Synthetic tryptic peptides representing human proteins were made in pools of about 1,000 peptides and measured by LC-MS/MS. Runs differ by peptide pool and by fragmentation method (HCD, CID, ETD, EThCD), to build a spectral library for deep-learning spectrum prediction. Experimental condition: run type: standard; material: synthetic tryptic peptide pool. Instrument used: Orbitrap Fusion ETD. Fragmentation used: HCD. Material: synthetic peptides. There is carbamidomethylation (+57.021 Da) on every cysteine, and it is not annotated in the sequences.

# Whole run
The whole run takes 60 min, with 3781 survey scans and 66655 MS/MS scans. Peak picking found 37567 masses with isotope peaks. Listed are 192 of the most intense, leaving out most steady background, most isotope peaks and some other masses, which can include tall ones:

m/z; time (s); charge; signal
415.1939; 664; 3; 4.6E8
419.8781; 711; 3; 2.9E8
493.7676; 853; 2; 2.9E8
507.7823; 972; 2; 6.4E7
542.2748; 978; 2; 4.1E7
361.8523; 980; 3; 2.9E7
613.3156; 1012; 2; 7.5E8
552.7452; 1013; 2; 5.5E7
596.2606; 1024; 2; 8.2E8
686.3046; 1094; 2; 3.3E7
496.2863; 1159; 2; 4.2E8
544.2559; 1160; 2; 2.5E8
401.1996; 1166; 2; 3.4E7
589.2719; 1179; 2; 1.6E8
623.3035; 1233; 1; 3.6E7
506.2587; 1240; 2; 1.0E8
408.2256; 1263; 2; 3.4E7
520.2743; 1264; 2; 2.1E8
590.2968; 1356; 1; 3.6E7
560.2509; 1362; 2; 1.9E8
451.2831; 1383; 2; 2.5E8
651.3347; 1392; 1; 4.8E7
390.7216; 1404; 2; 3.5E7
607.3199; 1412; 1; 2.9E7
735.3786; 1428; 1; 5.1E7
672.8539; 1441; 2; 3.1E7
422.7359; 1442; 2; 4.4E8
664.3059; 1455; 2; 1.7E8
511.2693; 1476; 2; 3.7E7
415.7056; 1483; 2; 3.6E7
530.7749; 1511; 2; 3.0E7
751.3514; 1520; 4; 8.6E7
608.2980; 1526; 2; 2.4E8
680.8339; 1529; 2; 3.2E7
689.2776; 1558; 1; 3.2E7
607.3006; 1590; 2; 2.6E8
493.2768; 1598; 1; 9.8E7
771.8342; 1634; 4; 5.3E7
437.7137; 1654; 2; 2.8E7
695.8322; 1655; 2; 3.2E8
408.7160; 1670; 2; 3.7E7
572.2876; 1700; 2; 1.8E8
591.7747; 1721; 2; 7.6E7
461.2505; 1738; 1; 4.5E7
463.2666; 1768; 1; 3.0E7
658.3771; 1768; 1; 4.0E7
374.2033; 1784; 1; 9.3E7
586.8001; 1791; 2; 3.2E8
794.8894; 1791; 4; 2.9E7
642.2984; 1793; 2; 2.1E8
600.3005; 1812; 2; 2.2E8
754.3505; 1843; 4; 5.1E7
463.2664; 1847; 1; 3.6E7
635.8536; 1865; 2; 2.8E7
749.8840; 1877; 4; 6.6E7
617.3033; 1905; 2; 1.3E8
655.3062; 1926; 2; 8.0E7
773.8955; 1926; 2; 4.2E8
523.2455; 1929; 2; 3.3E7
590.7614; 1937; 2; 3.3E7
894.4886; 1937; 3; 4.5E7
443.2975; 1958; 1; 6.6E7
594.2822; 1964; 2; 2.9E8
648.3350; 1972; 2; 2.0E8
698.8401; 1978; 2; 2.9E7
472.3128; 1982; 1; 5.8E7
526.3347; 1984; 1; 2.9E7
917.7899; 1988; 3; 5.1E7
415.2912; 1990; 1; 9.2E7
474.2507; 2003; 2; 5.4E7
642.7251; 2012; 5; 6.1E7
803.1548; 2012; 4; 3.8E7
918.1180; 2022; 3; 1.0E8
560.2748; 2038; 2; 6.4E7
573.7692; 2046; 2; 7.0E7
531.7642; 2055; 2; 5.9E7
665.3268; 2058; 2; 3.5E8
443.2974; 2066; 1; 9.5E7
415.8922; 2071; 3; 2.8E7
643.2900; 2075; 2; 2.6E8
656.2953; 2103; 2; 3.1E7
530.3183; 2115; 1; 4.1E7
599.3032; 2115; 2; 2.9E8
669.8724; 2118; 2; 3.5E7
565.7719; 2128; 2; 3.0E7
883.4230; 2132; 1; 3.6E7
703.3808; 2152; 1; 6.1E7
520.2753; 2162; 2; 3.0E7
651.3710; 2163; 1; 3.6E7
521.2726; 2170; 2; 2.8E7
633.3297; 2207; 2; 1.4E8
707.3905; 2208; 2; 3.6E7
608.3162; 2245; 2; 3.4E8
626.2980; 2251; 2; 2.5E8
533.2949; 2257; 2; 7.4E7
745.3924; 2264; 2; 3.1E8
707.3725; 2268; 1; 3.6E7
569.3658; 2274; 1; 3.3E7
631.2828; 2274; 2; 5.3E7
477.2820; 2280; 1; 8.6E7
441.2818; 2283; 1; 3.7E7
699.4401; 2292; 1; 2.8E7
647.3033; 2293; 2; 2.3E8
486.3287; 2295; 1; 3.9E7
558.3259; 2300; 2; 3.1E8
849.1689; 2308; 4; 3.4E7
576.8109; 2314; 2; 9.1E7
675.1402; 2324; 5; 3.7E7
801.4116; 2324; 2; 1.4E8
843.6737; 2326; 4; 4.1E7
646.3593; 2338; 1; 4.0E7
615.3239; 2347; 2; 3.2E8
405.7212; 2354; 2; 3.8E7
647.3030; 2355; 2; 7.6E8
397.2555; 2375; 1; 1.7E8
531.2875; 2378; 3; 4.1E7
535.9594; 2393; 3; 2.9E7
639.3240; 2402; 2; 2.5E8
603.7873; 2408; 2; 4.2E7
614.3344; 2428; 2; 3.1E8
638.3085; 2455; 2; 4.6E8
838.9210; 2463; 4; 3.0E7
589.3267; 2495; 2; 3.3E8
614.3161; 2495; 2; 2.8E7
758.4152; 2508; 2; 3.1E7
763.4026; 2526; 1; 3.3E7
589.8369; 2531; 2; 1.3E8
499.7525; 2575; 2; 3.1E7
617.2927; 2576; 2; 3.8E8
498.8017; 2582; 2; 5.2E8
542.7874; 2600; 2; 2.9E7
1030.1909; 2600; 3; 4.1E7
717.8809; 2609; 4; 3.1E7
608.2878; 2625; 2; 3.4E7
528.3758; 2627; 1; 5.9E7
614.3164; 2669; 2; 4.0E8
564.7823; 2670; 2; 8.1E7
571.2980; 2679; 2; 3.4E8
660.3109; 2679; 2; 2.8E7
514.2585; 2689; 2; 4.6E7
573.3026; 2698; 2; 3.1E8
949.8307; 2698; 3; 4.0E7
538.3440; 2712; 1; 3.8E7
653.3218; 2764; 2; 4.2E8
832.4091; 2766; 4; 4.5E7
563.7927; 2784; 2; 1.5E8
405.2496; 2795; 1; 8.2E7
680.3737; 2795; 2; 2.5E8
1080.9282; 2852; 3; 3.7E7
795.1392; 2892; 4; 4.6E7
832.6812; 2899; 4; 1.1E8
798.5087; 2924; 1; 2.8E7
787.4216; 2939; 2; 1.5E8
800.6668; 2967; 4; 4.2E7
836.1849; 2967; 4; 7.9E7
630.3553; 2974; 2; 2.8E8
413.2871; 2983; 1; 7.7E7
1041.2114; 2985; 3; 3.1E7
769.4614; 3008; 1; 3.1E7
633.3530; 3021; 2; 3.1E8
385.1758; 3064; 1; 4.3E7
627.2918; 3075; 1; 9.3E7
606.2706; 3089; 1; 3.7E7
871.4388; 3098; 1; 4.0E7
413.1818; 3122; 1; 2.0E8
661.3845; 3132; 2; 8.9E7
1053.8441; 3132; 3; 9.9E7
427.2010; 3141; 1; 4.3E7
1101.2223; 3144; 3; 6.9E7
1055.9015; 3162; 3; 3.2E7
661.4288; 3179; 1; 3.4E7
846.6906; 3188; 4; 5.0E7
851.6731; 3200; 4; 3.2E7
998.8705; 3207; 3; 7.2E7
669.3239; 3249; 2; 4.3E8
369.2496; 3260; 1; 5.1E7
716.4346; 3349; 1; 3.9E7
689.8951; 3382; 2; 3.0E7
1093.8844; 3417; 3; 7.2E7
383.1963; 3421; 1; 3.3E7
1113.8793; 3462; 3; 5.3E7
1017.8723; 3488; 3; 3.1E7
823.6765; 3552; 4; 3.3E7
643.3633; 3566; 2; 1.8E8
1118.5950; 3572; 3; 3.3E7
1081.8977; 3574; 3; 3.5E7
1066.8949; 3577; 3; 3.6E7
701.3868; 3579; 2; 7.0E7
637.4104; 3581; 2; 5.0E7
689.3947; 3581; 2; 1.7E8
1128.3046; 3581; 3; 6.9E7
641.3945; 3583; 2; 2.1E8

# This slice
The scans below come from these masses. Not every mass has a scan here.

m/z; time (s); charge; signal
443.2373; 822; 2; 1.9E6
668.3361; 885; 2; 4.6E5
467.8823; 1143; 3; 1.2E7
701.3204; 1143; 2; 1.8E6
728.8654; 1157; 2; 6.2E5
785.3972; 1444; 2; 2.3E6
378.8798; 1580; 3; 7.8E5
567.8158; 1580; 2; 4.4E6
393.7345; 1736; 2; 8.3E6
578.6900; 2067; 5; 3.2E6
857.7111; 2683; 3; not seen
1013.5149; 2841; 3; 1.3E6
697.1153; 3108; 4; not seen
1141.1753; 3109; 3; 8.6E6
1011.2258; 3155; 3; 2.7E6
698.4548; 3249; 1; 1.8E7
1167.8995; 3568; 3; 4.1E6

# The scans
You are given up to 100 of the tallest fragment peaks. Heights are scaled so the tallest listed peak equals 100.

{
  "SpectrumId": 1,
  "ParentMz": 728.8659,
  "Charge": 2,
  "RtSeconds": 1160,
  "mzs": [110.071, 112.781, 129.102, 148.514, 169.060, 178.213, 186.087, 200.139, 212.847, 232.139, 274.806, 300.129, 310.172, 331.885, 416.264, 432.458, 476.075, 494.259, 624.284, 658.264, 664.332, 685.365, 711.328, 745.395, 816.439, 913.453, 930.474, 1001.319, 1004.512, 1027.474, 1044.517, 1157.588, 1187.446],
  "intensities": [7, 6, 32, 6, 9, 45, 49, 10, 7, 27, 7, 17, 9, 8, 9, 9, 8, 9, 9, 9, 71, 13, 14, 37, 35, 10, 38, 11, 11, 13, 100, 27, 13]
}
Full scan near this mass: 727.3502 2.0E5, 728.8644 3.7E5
Labelled peaks:
  232.14 y2 +GR
  416.26 y4 +AL
  745.40 y7 +NNT
  816.44 y8 +A
  930.47 y9 +N
  1044.52 y10 +N
  1157.59 y11 +I
  186.09 b2 +NA
  300.13 b3 +N
  913.45 y9-NH3
  1027.47 y10-NH3
  169.06 b2-NH3
  624.28 b6-NH3
Candidate: NANINNANNTALGR, 0.99

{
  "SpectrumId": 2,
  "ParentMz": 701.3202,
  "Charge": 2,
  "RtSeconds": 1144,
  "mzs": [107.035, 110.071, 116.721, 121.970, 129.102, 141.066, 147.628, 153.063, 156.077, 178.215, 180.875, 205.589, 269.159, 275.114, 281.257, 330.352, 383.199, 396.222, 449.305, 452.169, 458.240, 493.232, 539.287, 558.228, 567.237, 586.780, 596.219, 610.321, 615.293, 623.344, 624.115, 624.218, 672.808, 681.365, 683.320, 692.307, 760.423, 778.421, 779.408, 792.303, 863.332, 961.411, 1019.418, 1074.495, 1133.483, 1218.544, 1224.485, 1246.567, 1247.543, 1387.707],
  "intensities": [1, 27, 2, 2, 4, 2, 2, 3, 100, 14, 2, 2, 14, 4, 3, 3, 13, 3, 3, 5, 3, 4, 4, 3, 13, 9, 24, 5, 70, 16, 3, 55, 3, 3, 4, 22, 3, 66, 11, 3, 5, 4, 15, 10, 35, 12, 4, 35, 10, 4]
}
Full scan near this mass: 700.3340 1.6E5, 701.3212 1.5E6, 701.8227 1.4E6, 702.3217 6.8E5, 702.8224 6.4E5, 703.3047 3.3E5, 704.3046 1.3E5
Labelled peaks:
  156.08 y1 +H
  269.16 y2 +I
  383.20 y3 +N
  539.29 y5 +GV
  610.32 y6 +A
  681.37 y7 +A
  778.42 y8 +P
  458.24 y9 2+ +H
  586.78 y11 2+ +PC
  615.29 y12 2+ +G
  672.81 y13 2+ +D
  624.22 b6
  792.30 b8 +PA
  863.33 b9 +A
  1019.42 b11 +GV
  1133.48 b12 +N
  567.24 b12 2+
  1246.57 b13 +I
  558.23 b12-H2O 2+
  596.22 a6
  1218.54 a13
  692.31 parent-H2O 2+
  396.22 internal PAAGV
  452.17 internal GPCH
  110.07 imm(H)
Candidate: GDGPCHPAAGVNIH, 0.99

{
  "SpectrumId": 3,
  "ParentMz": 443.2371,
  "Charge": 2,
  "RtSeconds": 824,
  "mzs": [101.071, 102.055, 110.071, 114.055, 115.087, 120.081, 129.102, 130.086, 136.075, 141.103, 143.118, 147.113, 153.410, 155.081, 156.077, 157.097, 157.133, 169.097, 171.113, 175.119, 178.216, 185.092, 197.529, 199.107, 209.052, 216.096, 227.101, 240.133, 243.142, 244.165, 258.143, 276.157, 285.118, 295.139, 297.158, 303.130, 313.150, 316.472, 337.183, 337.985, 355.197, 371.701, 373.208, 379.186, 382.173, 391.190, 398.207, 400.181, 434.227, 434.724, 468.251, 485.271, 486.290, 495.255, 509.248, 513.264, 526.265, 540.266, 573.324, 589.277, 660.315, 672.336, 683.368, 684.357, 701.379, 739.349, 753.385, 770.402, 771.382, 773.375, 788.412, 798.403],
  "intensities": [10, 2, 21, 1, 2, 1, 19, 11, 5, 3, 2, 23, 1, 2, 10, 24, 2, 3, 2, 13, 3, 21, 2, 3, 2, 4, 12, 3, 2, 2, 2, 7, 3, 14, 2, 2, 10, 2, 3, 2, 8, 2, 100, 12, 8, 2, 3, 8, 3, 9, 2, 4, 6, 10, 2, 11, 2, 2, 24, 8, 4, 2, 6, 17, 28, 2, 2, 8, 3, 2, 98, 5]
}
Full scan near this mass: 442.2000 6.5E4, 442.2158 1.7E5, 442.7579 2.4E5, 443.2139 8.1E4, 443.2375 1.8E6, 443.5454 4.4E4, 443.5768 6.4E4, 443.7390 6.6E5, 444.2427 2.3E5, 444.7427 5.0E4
Labelled peaks:
  147.11 y1 +K
  276.16 y2 +E
  373.21 y3 +P
  486.29 y4 +L
  573.32 y5 +S
  701.38 y6 +Q
  788.41 y7 +S
  185.09 b2 +PS
  313.15 b3 +Q
  400.18 b4 +S
  513.26 b5 +L
  129.10 y1-H2O
  130.09 y1-NH3
  258.14 y2-H2O
  355.20 y3-H2O
  683.37 y6-H2O
  684.36 y6-NH3
  770.40 y7-H2O
  771.38 y7-NH3
  295.14 b3-H2O
  382.17 b4-H2O
  495.26 b5-H2O
  157.10 a2
  485.27 a5
  434.23 parent-H2O 2+
  434.72 parent-NH3 2+
  199.11 internal PE-CO
  216.10 internal SQ
  227.10 internal PE
  285.12 internal SQS-H2O
  303.13 internal SQS
  101.07 imm(Q)
  102.06 imm(E)
Candidate: PSQSLPEK, 0.99

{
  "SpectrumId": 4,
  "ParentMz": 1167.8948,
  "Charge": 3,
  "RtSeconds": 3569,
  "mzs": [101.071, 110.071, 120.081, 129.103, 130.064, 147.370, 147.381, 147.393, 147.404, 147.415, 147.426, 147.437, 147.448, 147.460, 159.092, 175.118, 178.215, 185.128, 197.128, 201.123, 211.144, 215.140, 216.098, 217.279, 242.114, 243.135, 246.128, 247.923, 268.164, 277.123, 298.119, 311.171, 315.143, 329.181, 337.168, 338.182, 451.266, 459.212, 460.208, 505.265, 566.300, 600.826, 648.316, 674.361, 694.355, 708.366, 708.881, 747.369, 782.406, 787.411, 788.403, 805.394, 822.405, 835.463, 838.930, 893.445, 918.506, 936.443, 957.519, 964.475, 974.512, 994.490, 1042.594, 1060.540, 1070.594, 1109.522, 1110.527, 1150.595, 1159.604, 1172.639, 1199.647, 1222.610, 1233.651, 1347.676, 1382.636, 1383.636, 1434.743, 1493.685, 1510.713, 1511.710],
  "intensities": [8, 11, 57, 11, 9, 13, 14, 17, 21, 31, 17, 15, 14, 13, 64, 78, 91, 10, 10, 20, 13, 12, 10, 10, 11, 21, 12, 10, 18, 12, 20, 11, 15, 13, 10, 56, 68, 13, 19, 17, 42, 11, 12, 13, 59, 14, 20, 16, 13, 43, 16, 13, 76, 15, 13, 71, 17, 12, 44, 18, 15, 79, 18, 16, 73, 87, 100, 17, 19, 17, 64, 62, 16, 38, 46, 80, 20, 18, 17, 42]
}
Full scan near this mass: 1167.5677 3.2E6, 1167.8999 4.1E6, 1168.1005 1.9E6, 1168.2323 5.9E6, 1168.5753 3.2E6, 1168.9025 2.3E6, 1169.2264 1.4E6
Labelled peaks: nothing assigned
Candidate: unknown

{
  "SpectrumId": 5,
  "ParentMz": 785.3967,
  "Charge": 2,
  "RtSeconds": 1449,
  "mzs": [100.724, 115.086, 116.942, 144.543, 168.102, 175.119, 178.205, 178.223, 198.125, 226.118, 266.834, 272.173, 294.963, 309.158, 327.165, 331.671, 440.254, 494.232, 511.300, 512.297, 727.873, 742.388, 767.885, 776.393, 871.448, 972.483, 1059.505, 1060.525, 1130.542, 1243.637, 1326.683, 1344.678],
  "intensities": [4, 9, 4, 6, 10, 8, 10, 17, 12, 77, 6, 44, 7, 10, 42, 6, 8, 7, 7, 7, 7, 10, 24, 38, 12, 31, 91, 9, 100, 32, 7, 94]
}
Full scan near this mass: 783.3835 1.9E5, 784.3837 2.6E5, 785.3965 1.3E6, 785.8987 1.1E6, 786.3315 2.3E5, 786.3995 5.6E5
Labelled peaks:
  175.12 y1 +R
  272.17 y2 +P
  742.39 y6
  871.45 y7 +E
  972.48 y8 +T
  1059.51 y9 +S
  1130.54 y10 +A
  1243.64 y11 +L
  1344.68 y12 +T
  226.12 b2 +PQ
  327.17 b3 +T
  440.25 b4 +L
  511.30 b5 +A
  1326.68 y12-H2O
  727.87 y13-H2O 2+
  309.16 b3-H2O
  198.13 a2
  776.39 parent-H2O 2+
  1060.53 y9 iso1
Candidate: PQTLASTEQNEVPR, 0.99

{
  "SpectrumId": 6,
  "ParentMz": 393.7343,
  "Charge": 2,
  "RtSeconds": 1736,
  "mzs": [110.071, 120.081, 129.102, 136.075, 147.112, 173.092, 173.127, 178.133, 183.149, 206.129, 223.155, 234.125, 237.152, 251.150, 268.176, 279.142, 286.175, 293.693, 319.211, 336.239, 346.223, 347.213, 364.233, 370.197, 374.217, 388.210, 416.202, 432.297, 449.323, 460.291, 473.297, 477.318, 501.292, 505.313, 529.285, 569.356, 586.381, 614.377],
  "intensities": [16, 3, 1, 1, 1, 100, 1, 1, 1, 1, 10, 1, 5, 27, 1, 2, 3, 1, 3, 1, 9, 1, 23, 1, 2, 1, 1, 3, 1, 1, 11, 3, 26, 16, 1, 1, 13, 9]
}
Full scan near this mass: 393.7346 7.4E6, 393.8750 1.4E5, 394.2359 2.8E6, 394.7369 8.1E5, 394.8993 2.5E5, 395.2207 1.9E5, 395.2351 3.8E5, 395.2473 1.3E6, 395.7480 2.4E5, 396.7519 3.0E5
Labelled peaks:
  173.09 y2 +PG
  286.18 y3 +L
  251.15 b2 +HL
  364.23 b3 +L
  501.29 b4 +H
  614.38 b5 +L
  346.22 b3-H2O
  347.21 b6-H2O 2+
  223.16 a2
  336.24 a3
  473.30 a4
  586.38 a5
  477.32 internal LLHL
  110.07 imm(H)
Candidate: HLLHLPG, 0.95

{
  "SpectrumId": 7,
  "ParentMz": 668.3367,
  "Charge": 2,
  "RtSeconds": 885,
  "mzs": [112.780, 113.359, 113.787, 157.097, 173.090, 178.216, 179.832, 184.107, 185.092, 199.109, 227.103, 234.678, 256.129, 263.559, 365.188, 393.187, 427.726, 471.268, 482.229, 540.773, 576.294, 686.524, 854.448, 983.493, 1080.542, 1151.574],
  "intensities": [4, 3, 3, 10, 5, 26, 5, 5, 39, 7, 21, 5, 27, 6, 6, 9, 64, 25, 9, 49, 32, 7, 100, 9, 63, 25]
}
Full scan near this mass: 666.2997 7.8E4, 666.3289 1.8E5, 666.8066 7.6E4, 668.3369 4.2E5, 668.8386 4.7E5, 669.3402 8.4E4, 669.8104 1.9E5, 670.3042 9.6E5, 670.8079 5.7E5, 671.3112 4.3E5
Labelled peaks:
  471.27 y4
  854.45 y8
  427.73 y8 2+
  983.49 y9 +E
  1080.54 y10 +P
  540.77 y10 2+
  1151.57 y11 +A
  576.29 y11 2+
  185.09 b2 +SP
  256.13 b3 +A
  482.23 b5 +PE
  157.10 a2
  199.11 internal PE-CO
  227.10 internal PE
Candidate: SPAPEPSAQPQAR, 0.90

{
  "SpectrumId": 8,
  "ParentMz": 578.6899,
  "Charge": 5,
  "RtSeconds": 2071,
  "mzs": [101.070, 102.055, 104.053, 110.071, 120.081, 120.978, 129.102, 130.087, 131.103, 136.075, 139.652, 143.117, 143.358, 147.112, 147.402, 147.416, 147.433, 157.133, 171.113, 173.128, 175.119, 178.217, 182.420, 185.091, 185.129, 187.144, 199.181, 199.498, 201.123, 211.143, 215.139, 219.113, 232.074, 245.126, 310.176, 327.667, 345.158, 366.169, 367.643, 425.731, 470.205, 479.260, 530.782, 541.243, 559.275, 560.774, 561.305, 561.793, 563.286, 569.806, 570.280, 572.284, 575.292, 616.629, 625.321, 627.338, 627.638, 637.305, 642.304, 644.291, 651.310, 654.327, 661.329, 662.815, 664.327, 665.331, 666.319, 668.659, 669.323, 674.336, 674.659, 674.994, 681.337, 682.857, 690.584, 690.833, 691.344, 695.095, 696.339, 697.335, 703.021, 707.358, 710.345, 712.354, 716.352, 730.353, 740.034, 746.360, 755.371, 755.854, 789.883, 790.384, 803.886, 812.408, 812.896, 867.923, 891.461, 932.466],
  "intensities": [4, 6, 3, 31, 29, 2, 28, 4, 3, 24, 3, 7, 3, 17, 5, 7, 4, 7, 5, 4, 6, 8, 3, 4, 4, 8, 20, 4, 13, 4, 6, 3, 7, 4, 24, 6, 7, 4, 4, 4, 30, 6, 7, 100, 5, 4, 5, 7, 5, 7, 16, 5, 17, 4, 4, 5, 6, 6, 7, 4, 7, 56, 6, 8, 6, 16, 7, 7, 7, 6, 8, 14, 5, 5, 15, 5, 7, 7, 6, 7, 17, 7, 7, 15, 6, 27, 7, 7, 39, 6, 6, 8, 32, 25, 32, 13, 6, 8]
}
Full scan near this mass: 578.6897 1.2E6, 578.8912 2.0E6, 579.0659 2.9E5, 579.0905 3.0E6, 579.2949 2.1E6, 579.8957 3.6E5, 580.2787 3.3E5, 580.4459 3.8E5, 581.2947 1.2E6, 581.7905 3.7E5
Labelled peaks:
  147.11 y1 +K
  310.18 y2 +Y
  470.21 y3 +C
  541.24 y4 +A
  654.33 y5 +L
  327.67 y5 2+
  755.37 y6 +T
  479.26 b4
  891.46 b9
  730.35 b14 2+
  803.89 b15 2+ +F
  867.92 b16 2+ +K
  674.66 b19 3+ +ESA
  712.35 b20 3+ +L
  129.10 y1-H2O
  130.09 y1-NH3
  637.31 y5-NH3
  425.73 y7-H2O 2+
  707.36 y12-NH3 2+
  199.18 a2
  143.12 internal GI-CO
  157.13 internal AL-CO
  171.11 internal GI
  185.13 internal AL
  187.14 internal LT-CO
  215.14 internal LT
  232.07 internal AC
  345.16 internal LAC
  102.06 imm(E)
  110.07 imm(H)
  120.08 imm(F)
  136.08 imm(Y)
  674.99 b19 3+ iso1
Candidate: LLDHGAGINTHSNEFKESALTLACYK, 0.99

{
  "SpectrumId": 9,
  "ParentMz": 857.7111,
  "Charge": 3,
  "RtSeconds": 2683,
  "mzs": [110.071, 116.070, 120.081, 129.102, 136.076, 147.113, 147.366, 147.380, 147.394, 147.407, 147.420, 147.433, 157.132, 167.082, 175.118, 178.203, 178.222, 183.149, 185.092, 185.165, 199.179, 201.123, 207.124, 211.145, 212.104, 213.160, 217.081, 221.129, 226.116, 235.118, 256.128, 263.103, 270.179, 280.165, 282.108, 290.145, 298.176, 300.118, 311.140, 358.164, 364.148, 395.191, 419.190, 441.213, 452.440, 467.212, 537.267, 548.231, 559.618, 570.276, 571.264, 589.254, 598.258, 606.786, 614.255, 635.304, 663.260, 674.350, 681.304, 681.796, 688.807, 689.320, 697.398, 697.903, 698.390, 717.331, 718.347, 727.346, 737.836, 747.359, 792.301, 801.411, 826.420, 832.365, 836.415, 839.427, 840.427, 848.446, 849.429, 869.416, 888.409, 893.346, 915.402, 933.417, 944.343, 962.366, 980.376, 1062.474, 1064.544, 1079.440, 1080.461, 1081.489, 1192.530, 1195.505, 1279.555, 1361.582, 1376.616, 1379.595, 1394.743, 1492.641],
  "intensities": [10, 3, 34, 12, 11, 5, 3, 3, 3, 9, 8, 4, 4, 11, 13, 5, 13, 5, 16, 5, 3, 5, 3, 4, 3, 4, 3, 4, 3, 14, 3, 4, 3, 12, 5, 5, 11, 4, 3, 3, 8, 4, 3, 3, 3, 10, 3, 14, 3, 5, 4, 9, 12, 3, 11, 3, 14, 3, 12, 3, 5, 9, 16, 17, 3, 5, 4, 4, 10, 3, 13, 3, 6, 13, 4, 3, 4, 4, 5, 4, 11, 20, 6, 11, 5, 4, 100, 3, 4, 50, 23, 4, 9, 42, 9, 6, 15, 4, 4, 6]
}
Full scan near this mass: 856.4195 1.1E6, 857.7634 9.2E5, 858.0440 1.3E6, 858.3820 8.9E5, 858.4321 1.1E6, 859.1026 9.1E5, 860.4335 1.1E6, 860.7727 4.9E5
Labelled peaks:
  175.12 y1 +R
  290.15 y2 +D
  419.19 y3 +E
  548.23 y4 +E
  663.26 y5 +D
  792.30 y6 +E
  893.35 y7 +T
  980.38 y8 +S
  1079.44 y9 +V
  1192.53 y10 +L
  1279.56 y11 +S
  1376.62 y12 +P
  688.81 y12 2+
  235.12 b2 +PH
  212.10 b4 2+ +ST
  570.28 b5 +F
  717.33 b6 +F
  832.37 b7 +D
  933.42 b8 +T
  467.21 b8 2+
  1080.46 b9 +F
  1195.51 b10 +D
  598.26 b10 2+
  1379.60 b12 +PS
  1492.64 b13 +L
  962.37 y8-H2O
  915.40 b8-H2O
  1062.47 b9-H2O
  589.25 b10-H2O 2+
  1361.58 b12-H2O
  681.30 b12-H2O 2+
  737.84 b13-H2O 2+
  207.12 a2
  167.08 internal PS-H2O
  185.09 internal PS
  185.17 internal LV-CO
  201.12 internal SL
  213.16 internal LV
  217.08 internal DT
  263.10 internal FD
  280.17 internal PSL-H2O
  282.11 internal DPS-H2O
  298.18 internal PSL
  300.12 internal DPS
  364.15 internal FDT
  110.07 imm(H)
  120.08 imm(F)
  681.80 b12-H2O 2+ iso1
  718.35 b6 iso1
Candidate: PHSTFFDTFDPSLVSTEDEEDR, 0.99

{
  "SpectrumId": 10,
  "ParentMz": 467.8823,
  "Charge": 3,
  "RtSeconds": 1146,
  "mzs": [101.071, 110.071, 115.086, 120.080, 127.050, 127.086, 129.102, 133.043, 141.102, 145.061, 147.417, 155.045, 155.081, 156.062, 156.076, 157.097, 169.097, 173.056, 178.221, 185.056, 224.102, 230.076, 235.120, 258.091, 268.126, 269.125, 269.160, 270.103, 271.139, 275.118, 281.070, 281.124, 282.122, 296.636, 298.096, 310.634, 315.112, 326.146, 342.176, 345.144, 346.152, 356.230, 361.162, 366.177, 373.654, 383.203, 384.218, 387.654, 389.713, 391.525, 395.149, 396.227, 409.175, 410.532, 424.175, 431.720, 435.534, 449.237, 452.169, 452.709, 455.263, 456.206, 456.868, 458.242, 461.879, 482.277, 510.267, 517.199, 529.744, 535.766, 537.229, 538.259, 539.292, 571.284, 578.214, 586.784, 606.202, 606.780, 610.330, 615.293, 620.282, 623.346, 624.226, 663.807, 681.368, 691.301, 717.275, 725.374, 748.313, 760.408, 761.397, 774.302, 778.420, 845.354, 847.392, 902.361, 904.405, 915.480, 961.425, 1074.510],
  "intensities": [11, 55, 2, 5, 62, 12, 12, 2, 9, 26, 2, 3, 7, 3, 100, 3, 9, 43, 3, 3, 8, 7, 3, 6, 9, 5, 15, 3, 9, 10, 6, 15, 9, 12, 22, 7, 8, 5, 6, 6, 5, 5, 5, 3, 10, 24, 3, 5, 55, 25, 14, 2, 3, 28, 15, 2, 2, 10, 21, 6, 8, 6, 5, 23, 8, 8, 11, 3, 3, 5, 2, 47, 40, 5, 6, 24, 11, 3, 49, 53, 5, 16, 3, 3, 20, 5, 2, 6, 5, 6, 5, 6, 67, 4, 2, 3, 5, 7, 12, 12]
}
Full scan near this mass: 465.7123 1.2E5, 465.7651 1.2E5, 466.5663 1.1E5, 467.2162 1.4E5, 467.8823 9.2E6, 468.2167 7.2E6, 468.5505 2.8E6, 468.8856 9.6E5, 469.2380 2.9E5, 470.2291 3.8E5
Same neutral mass as scan 2, in a different charge state and at about the same time. Shared peaks include that scan's y3, y5, y6, y7, y8, y9 2+, y11 2+ and y12 2+.
Labelled peaks:
  156.08 y1 +H
  269.16 y2 +I
  383.20 y3 +N
  482.28 y4 +V
  539.29 y5 +G
  610.33 y6 +A
  681.37 y7 +A
  778.42 y8 +P
  389.71 y8 2+
  915.48 y9 +H
  458.24 y9 2+
  538.26 y10 2+ +C
  586.78 y11 2+ +P
  391.53 y11 3+
  615.29 y12 2+ +G
  410.53 y12 3+
  173.06 b2 +GD
  230.08 b3 +G
  366.18 y3-NH3
  761.40 y8-NH3
  529.74 y10-NH3 2+
  606.78 y12-NH3 2+
  663.81 y13-H2O 2+
  155.05 b2-H2O
  606.20 b6-H2O
  774.30 b8-H2O
  387.65 b8-H2O 2+
  902.36 b10-H2O
  145.06 a2
  461.88 parent-H2O 3+
  127.09 internal GP-CO
  129.10 internal GV-CO
  141.10 internal PA-CO
  155.08 internal GP
  157.10 internal GV
  169.10 internal PA
  235.12 internal HP
  258.09 internal PC
  270.10 internal DGP
  271.14 internal GVN
  298.10 internal CH
  315.11 internal GPC
  342.18 internal AGVN
  384.22 internal GVNI
  395.15 internal PCH
  396.23 internal PAAGV
  452.17 internal GPCH
  510.27 internal PAAGVN
  110.07 imm(H)
  133.04 imm(C(cam))
Candidate: GDGPCHPAAGVNIH, 0.99

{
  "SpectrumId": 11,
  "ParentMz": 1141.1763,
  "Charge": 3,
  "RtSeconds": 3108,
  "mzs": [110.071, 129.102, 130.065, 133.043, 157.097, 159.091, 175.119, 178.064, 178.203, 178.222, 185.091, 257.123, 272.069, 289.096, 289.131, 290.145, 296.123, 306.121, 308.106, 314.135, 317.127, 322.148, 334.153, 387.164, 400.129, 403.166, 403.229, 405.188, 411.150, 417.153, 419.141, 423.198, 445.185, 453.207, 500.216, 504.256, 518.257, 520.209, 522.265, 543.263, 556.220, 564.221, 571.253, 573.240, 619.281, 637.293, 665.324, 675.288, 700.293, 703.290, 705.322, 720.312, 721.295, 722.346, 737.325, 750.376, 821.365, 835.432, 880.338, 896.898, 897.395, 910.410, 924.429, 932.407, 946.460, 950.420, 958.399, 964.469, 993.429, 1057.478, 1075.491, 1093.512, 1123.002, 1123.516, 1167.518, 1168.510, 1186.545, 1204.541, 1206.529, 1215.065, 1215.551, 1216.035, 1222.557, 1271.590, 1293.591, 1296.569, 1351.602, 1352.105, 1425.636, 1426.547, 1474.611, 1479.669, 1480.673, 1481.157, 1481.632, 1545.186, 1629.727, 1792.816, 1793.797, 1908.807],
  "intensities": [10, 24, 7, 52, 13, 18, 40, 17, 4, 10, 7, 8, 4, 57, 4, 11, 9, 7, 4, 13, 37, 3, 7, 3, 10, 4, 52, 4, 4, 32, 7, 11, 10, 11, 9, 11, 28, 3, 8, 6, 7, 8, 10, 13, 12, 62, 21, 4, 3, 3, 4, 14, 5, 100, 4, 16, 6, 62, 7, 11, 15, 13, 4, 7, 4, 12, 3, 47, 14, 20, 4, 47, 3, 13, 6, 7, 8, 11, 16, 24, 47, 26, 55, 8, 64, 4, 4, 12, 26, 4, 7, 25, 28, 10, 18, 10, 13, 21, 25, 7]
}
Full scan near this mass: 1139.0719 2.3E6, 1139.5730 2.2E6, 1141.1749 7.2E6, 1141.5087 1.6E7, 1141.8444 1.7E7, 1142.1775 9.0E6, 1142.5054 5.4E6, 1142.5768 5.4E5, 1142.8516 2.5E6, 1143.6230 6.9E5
Labelled peaks:
  175.12 y1 +R
  290.15 y2 +D
  403.23 y3 +L
  518.26 y4 +D
  665.32 y5 +F
  722.35 y6 +G
  835.43 y7 +L
  964.47 y8 +E
  1093.51 y9 +E
  1222.56 y10 +E
  1293.59 y11 +A
  1479.67 y12 +W
  896.90 y15 2+ +PSE
  1123.00 y19 2+
  1271.59 y22 2+ +LPS
  1351.60 y23 2+ +C
  157.10 b2 +GV
  317.13 b3 +C
  445.19 b4 +Q
  573.24 b5 +Q
  720.31 b6 +F
  880.34 b7 +C
  993.43 b8 +L
  705.32 y6-NH3
  946.46 y8-H2O
  1204.54 y10-H2O
  1206.53 y21-NH3 2+
  556.22 b5-NH3
  703.29 b6-NH3
  1296.57 b11-H2O
  129.10 a2
  289.13 a3
  185.09 internal PS
  257.12 internal QQ
  289.10 internal CQ
  296.12 internal PSE-H2O
  308.11 internal FC
  314.14 internal PSE
  322.15 internal PSH
  387.16 internal EWA
  403.17 internal SEW
  417.15 internal CQQ
  423.20 internal PSHT
  453.21 internal HTVD
  500.22 internal PSEW
  522.27 internal PSHTV
  564.22 internal CQQF
  571.25 internal PSEWA
  637.29 internal PSHTVD
  700.29 internal PSEWAE
  110.07 imm(H)
  133.04 imm(C(cam))
  159.09 imm(W)
  897.40 y15 2+ iso1
  1352.11 y23 2+ iso1
  1480.67 y12 iso1
Candidate: GVCQQFCLPSHTVDPSEWAEEELGFDLDR, 0.99

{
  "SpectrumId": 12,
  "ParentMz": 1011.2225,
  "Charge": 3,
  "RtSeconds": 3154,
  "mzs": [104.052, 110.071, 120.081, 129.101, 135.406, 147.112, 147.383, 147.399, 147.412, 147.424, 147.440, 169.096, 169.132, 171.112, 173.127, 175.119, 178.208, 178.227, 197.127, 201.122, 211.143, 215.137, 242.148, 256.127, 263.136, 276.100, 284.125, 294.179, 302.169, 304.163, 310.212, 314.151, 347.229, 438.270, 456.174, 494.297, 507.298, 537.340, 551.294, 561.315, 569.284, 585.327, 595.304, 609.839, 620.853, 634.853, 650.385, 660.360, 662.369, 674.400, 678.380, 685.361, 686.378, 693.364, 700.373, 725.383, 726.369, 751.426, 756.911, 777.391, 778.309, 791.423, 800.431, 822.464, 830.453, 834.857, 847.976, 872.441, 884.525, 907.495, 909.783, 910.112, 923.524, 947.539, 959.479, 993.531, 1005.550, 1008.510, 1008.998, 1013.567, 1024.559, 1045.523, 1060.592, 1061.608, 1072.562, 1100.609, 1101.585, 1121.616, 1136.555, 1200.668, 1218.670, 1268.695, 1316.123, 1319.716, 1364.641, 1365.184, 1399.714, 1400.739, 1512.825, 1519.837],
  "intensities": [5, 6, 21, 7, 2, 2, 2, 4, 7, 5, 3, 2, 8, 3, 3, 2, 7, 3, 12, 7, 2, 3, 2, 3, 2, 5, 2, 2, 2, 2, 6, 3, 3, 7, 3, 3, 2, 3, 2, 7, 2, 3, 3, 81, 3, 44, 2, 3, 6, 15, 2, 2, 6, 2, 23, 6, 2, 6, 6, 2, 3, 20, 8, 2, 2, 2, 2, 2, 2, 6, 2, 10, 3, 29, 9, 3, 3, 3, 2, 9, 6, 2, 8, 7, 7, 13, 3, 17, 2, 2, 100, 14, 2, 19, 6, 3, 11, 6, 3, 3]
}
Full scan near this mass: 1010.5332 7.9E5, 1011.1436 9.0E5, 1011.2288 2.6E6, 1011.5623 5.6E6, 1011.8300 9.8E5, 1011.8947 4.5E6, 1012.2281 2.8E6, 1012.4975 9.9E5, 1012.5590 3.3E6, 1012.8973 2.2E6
Labelled peaks:
  147.11 y1 +K
  347.23 y3 +SL
  494.30 y4 +F
  650.39 y6 +GV
  751.43 y7 +T
  822.46 y8 +A
  923.52 y9 +T
  1024.56 y10 +T
  1121.62 y11 +P
  561.32 y11 2+
  1218.67 y12 +P
  609.84 y12 2+
  1319.72 y13 +T
  660.36 y13 2+
  1519.84 y15 +SL
  197.13 b2 +PV
  310.21 b3 +L
  438.27 b4 +Q
  537.34 b5 +V
  674.40 b6 +H
  884.53 b8 +PL
  1013.57 b9 +E
  507.30 b9 2+
  1100.61 b10 +S
  1268.70 b12 +PA
  634.85 b12 2+
  1399.71 b13 +M
  700.37 b13 2+
  1512.83 b14 +I
  756.91 b14 2+
  800.43 b15 2+ +S
  907.50 b17 2+ +LT
  129.10 y1-H2O
  1200.67 y12-H2O
  791.42 b15-H2O 2+
  847.98 b16-H2O 2+
  169.13 a2
  1005.55 parent-NH3 3+
  169.10 internal PA
  173.13 internal IS-CO
  201.12 internal IS
  211.14 internal PL
  215.14 internal LT
  242.15 internal LQ
  256.13 internal SPA
  302.17 internal SLT
  304.16 internal GVF
  569.28 internal PPTTAT
  595.30 internal PLESPA
  104.05 imm(M)
  110.07 imm(H)
  120.08 imm(F)
  1400.74 b13 iso1
Candidate: PVLQVHPLESPAMISLTPPTTATGVFSLK, 0.99

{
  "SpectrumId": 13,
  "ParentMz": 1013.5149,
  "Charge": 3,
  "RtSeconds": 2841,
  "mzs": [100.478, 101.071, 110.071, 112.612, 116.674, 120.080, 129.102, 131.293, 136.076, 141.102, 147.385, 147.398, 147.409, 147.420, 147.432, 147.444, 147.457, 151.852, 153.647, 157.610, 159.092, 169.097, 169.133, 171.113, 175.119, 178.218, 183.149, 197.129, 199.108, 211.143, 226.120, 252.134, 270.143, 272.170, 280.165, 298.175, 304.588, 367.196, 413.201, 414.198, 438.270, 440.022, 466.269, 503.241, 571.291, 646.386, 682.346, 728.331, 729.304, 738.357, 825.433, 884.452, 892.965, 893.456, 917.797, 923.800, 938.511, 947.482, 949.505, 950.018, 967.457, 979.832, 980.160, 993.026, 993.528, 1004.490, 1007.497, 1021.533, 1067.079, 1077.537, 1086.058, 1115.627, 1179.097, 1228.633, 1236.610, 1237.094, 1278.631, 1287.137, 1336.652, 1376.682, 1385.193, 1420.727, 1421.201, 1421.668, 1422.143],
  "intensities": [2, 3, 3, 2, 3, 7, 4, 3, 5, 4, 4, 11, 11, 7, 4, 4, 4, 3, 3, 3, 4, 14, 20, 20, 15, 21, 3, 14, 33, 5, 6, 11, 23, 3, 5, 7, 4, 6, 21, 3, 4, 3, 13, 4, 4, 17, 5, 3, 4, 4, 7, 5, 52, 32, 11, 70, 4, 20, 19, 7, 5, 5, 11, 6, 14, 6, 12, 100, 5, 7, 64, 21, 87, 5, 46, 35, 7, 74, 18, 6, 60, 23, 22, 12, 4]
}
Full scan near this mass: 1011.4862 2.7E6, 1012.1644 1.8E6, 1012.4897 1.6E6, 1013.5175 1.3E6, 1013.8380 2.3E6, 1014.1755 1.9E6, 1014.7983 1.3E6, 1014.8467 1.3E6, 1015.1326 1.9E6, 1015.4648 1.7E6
Labelled peaks:
  175.12 y1 +R
  646.39 y6
  1077.54 y9 +CRD
  738.36 y12 2+ +FNH
  892.97 y15 2+ +PLV
  949.51 y16 2+ +L
  993.03 y17 2+ +S
  1021.53 y18 2+ +G
  1086.06 y19 2+ +E
  1179.10 y20 2+ +W
  1236.61 y21 2+ +D
  1287.14 y22 2+ +T
  1336.65 y23 2+ +V
  1385.19 y24 2+ +P
  923.80 y24 3+
  1420.73 y25 2+ +A
  947.48 y25 3+
  979.83 y26 3+ +P
  199.11 b2 +TP
  270.14 b3 +A
  367.20 b4 +P
  466.27 b5 +V
  682.35 b7 +TD
  884.45 y15-NH3 2+
  1278.63 y22-NH3 2+
  1376.68 y24-NH3 2+
  252.13 b3-H2O
  171.11 a2
  438.27 a5
  1007.50 parent-H2O 3+
  141.10 internal PA-CO
  169.10 internal PA
  169.13 internal PV-CO
  183.15 internal LP-CO
  197.13 internal PV
  211.14 internal LP
  280.17 internal PVT-H2O
  298.18 internal PVT
  413.20 internal PVTD
  728.33 internal PVTDWE
  110.07 imm(H)
  120.08 imm(F)
  159.09 imm(W)
  414.20 internal PVTD iso1
  893.46 y15 2+ iso1
  950.02 y16 2+ iso1
  980.16 y26 3+ iso1
  993.53 y17 2+ iso1
  1237.09 y21 2+ iso1
Candidate: TPAPVTDWEGSLPLVFNHCRDASLISR, 0.99

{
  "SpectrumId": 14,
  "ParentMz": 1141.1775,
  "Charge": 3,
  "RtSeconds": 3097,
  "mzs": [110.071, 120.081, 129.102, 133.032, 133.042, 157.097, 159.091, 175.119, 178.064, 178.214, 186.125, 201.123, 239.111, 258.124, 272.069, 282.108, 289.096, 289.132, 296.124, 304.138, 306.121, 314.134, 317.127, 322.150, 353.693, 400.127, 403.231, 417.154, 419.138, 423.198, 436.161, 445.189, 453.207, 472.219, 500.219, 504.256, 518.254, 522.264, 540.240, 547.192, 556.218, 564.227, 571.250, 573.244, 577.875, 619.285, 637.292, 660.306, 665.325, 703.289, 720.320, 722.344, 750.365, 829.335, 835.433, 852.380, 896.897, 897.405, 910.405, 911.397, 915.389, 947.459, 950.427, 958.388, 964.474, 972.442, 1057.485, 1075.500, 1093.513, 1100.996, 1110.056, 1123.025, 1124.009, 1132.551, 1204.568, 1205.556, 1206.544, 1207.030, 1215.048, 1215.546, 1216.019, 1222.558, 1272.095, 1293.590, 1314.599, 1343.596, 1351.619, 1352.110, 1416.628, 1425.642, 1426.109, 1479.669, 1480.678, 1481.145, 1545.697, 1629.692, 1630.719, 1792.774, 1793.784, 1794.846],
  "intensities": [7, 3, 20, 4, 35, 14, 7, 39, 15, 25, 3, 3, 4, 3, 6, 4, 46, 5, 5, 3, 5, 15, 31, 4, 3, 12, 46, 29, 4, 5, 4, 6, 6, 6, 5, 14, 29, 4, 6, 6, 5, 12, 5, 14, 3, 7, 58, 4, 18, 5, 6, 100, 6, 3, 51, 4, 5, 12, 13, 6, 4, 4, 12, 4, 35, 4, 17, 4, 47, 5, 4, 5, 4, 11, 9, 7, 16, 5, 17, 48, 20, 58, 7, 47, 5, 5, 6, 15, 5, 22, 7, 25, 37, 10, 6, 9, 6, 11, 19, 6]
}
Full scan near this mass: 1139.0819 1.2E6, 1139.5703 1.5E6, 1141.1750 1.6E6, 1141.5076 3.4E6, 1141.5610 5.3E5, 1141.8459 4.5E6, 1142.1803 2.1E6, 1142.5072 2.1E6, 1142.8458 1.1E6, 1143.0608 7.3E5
The same precursor as scan 11 and at about the same time. Shared peaks include that scan's y8, y9, y10, y11, y12, y15 2+, y19 2+ and y23 2+.
Labelled peaks:
  175.12 y1 +R
  403.23 y3 +LD
  518.25 y4 +D
  665.33 y5 +F
  722.34 y6 +G
  835.43 y7 +L
  964.47 y8 +E
  1093.51 y9 +E
  1222.56 y10 +E
  1293.59 y11 +A
  1479.67 y12 +W
  1792.77 y15 +PSE
  896.90 y15 2+
  1123.03 y19 2+
  1215.05 y21 2+ +PS
  1351.62 y23 2+ +CL
  157.10 b2 +GV
  317.13 b3 +C
  445.19 b4 +Q
  573.24 b5 +Q
  720.32 b6 +F
  1629.69 b14
  947.46 y8-NH3
  1075.50 y9-H2O
  1204.57 y10-H2O
  1206.54 y21-NH3 2+
  1416.63 y24-NH3 2+
  1480.68 y25-NH3 2+
  556.22 b5-NH3
  703.29 b6-NH3
  129.10 a2
  289.13 a3
  201.12 internal TV
  239.11 internal HT
  258.12 internal WA
  289.10 internal CQ
  296.12 internal PSE-H2O
  304.14 internal PSH-H2O
  314.13 internal PSE
  322.15 internal PSH
  417.15 internal CQQ
  423.20 internal PSHT
  436.16 internal QFC
  453.21 internal HTVD
  500.22 internal PSEW
  522.26 internal PSHTV
  564.23 internal CQQF
  571.25 internal PSEWA
  637.29 internal PSHTVD
  110.07 imm(H)
  120.08 imm(F)
  133.04 imm(C(cam))
  159.09 imm(W)
  1205.56 y10-H2O iso1
  1207.03 y21-NH3 2+ iso1
  1215.55 y21 2+ iso1
  1352.11 y23 2+ iso1
  1630.72 b14 iso1
  1793.78 y15 iso1
Candidate: GVCQQFCLPSHTVDPSEWAEEELGFDLDR, 0.99

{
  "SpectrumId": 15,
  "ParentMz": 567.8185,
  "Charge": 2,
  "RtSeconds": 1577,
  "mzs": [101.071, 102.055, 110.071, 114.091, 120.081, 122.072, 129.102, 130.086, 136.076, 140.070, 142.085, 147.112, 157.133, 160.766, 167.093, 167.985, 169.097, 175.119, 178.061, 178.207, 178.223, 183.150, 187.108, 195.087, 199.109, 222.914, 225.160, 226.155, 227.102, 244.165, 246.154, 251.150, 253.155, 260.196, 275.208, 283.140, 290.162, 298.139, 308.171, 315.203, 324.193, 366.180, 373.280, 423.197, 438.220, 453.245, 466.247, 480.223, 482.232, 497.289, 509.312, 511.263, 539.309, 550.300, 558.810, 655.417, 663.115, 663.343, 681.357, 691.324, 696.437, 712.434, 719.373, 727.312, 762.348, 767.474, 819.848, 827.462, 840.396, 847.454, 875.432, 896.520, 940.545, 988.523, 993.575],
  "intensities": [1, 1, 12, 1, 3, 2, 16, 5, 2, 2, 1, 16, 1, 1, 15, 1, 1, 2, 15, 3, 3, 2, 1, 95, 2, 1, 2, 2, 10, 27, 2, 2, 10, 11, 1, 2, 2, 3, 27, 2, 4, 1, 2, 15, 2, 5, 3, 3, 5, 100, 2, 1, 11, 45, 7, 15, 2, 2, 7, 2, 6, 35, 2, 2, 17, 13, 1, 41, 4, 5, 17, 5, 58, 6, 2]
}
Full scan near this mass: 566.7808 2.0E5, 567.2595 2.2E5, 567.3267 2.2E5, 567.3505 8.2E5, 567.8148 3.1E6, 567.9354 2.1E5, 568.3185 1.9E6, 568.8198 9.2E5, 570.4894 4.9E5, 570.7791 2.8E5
Labelled peaks:
  147.11 y1 +K
  260.20 y2 +L
  373.28 y3 +I
  655.42 y7
  712.43 y8 +G
  827.46 y9 +D
  940.55 y10 +L
  539.31 y11 2+ +H
  195.09 b2 +GH
  308.17 b3 +L
  423.20 b4 +D
  480.22 b5 +G
  691.32 b8 +PGG
  762.35 b9 +A
  875.43 b10 +I
  438.22 b10 2+
  988.52 b11 +L
  129.10 y1-H2O
  130.09 y1-NH3
  290.16 b3-H2O
  167.09 a2
  558.81 parent-H2O 2+
  251.15 internal HL
  283.14 internal PGGA
  366.18 internal HLD
  509.31 internal PGGAIL
  110.07 imm(H)
Candidate: GHLDGPGGAILK, 0.99

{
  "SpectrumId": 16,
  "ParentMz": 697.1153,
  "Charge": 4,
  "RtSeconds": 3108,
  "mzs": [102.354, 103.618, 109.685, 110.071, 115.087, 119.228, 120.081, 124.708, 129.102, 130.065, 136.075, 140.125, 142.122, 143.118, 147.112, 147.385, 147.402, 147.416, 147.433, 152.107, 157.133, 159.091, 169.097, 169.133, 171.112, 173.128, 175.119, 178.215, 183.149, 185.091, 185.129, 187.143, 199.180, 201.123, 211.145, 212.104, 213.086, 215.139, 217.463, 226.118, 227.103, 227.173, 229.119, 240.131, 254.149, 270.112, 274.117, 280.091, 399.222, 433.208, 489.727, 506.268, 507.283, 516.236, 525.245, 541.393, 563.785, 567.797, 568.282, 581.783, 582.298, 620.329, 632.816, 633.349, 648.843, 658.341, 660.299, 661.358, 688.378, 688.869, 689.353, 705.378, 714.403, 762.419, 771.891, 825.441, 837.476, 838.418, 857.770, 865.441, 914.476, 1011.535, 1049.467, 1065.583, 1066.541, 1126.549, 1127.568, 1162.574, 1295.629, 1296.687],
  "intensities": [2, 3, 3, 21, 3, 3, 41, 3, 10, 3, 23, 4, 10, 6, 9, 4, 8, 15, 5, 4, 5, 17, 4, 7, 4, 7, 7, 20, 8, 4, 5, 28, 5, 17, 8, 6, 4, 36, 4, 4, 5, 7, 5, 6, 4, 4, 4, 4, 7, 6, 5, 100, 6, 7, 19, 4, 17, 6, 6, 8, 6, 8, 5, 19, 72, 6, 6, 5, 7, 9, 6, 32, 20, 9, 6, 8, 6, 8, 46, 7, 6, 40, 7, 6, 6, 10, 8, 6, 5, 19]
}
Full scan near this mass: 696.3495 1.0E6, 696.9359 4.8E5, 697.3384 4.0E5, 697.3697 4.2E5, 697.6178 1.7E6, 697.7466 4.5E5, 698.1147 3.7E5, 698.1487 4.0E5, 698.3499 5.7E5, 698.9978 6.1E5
Labelled peaks:
  175.12 y1 +R
  714.40 y6
  914.48 y8 +AE
  1011.54 y9 +P
  506.27 y9 2+
  1126.55 y10 +D
  563.79 y10 2+
  620.33 y11 2+ +L
  1296.69 y12 +G
  648.84 y12 2+
  705.38 y13 2+ +L
  1066.54 y20 2+
  825.44 y23 3+ +NDL
  857.77 y24 3+ +P
  215.14 b2 +LT
  688.87 b13 2+
  516.24 b9-NH3 2+
  187.14 a2
  143.12 internal LG-CO
  157.13 internal AL-CO
  169.10 internal PA
  171.11 internal LG
  185.09 internal DP-CO
  185.13 internal AL
  199.18 internal LL-CO
  201.12 internal DL-CO
  212.10 internal PN
  213.09 internal DP
  227.17 internal LL
  229.12 internal DL
  399.22 internal LGLD
  110.07 imm(H)
  120.08 imm(F)
  159.09 imm(W)
  1127.57 y10 iso1
Candidate: LTPNDLHWAGSALLGLDPAEHAAFLR, 0.90

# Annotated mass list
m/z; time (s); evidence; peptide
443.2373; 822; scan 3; PSQSLPEK
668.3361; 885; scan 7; SPAPEPSAQPQAR
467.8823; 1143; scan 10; GDGPCHPAAGVNIH
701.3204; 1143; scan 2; GDGPCHPAAGVNIH
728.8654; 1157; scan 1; NANINNANNTALGR
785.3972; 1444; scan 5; PQTLASTEQNEVPR
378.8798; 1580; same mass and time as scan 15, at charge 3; GHLDGPGGAILK
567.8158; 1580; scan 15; GHLDGPGGAILK
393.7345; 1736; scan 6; HLLHLPG
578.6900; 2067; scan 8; LLDHGAGINTHSNEFKESALTLACYK
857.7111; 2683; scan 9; PHSTFFDTFDPSLVSTEDEEDR
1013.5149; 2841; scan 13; TPAPVTDWEGSLPLVFNHCRDASLISR
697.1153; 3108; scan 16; LTPNDLHWAGSALLGLDPAEHAAFLR
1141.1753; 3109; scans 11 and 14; GVCQQFCLPSHTVDPSEWAEEELGFDLDR
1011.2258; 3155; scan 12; PVLQVHPLESPAMISLTPPTTATGVFSLK
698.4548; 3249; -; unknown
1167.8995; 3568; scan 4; unknown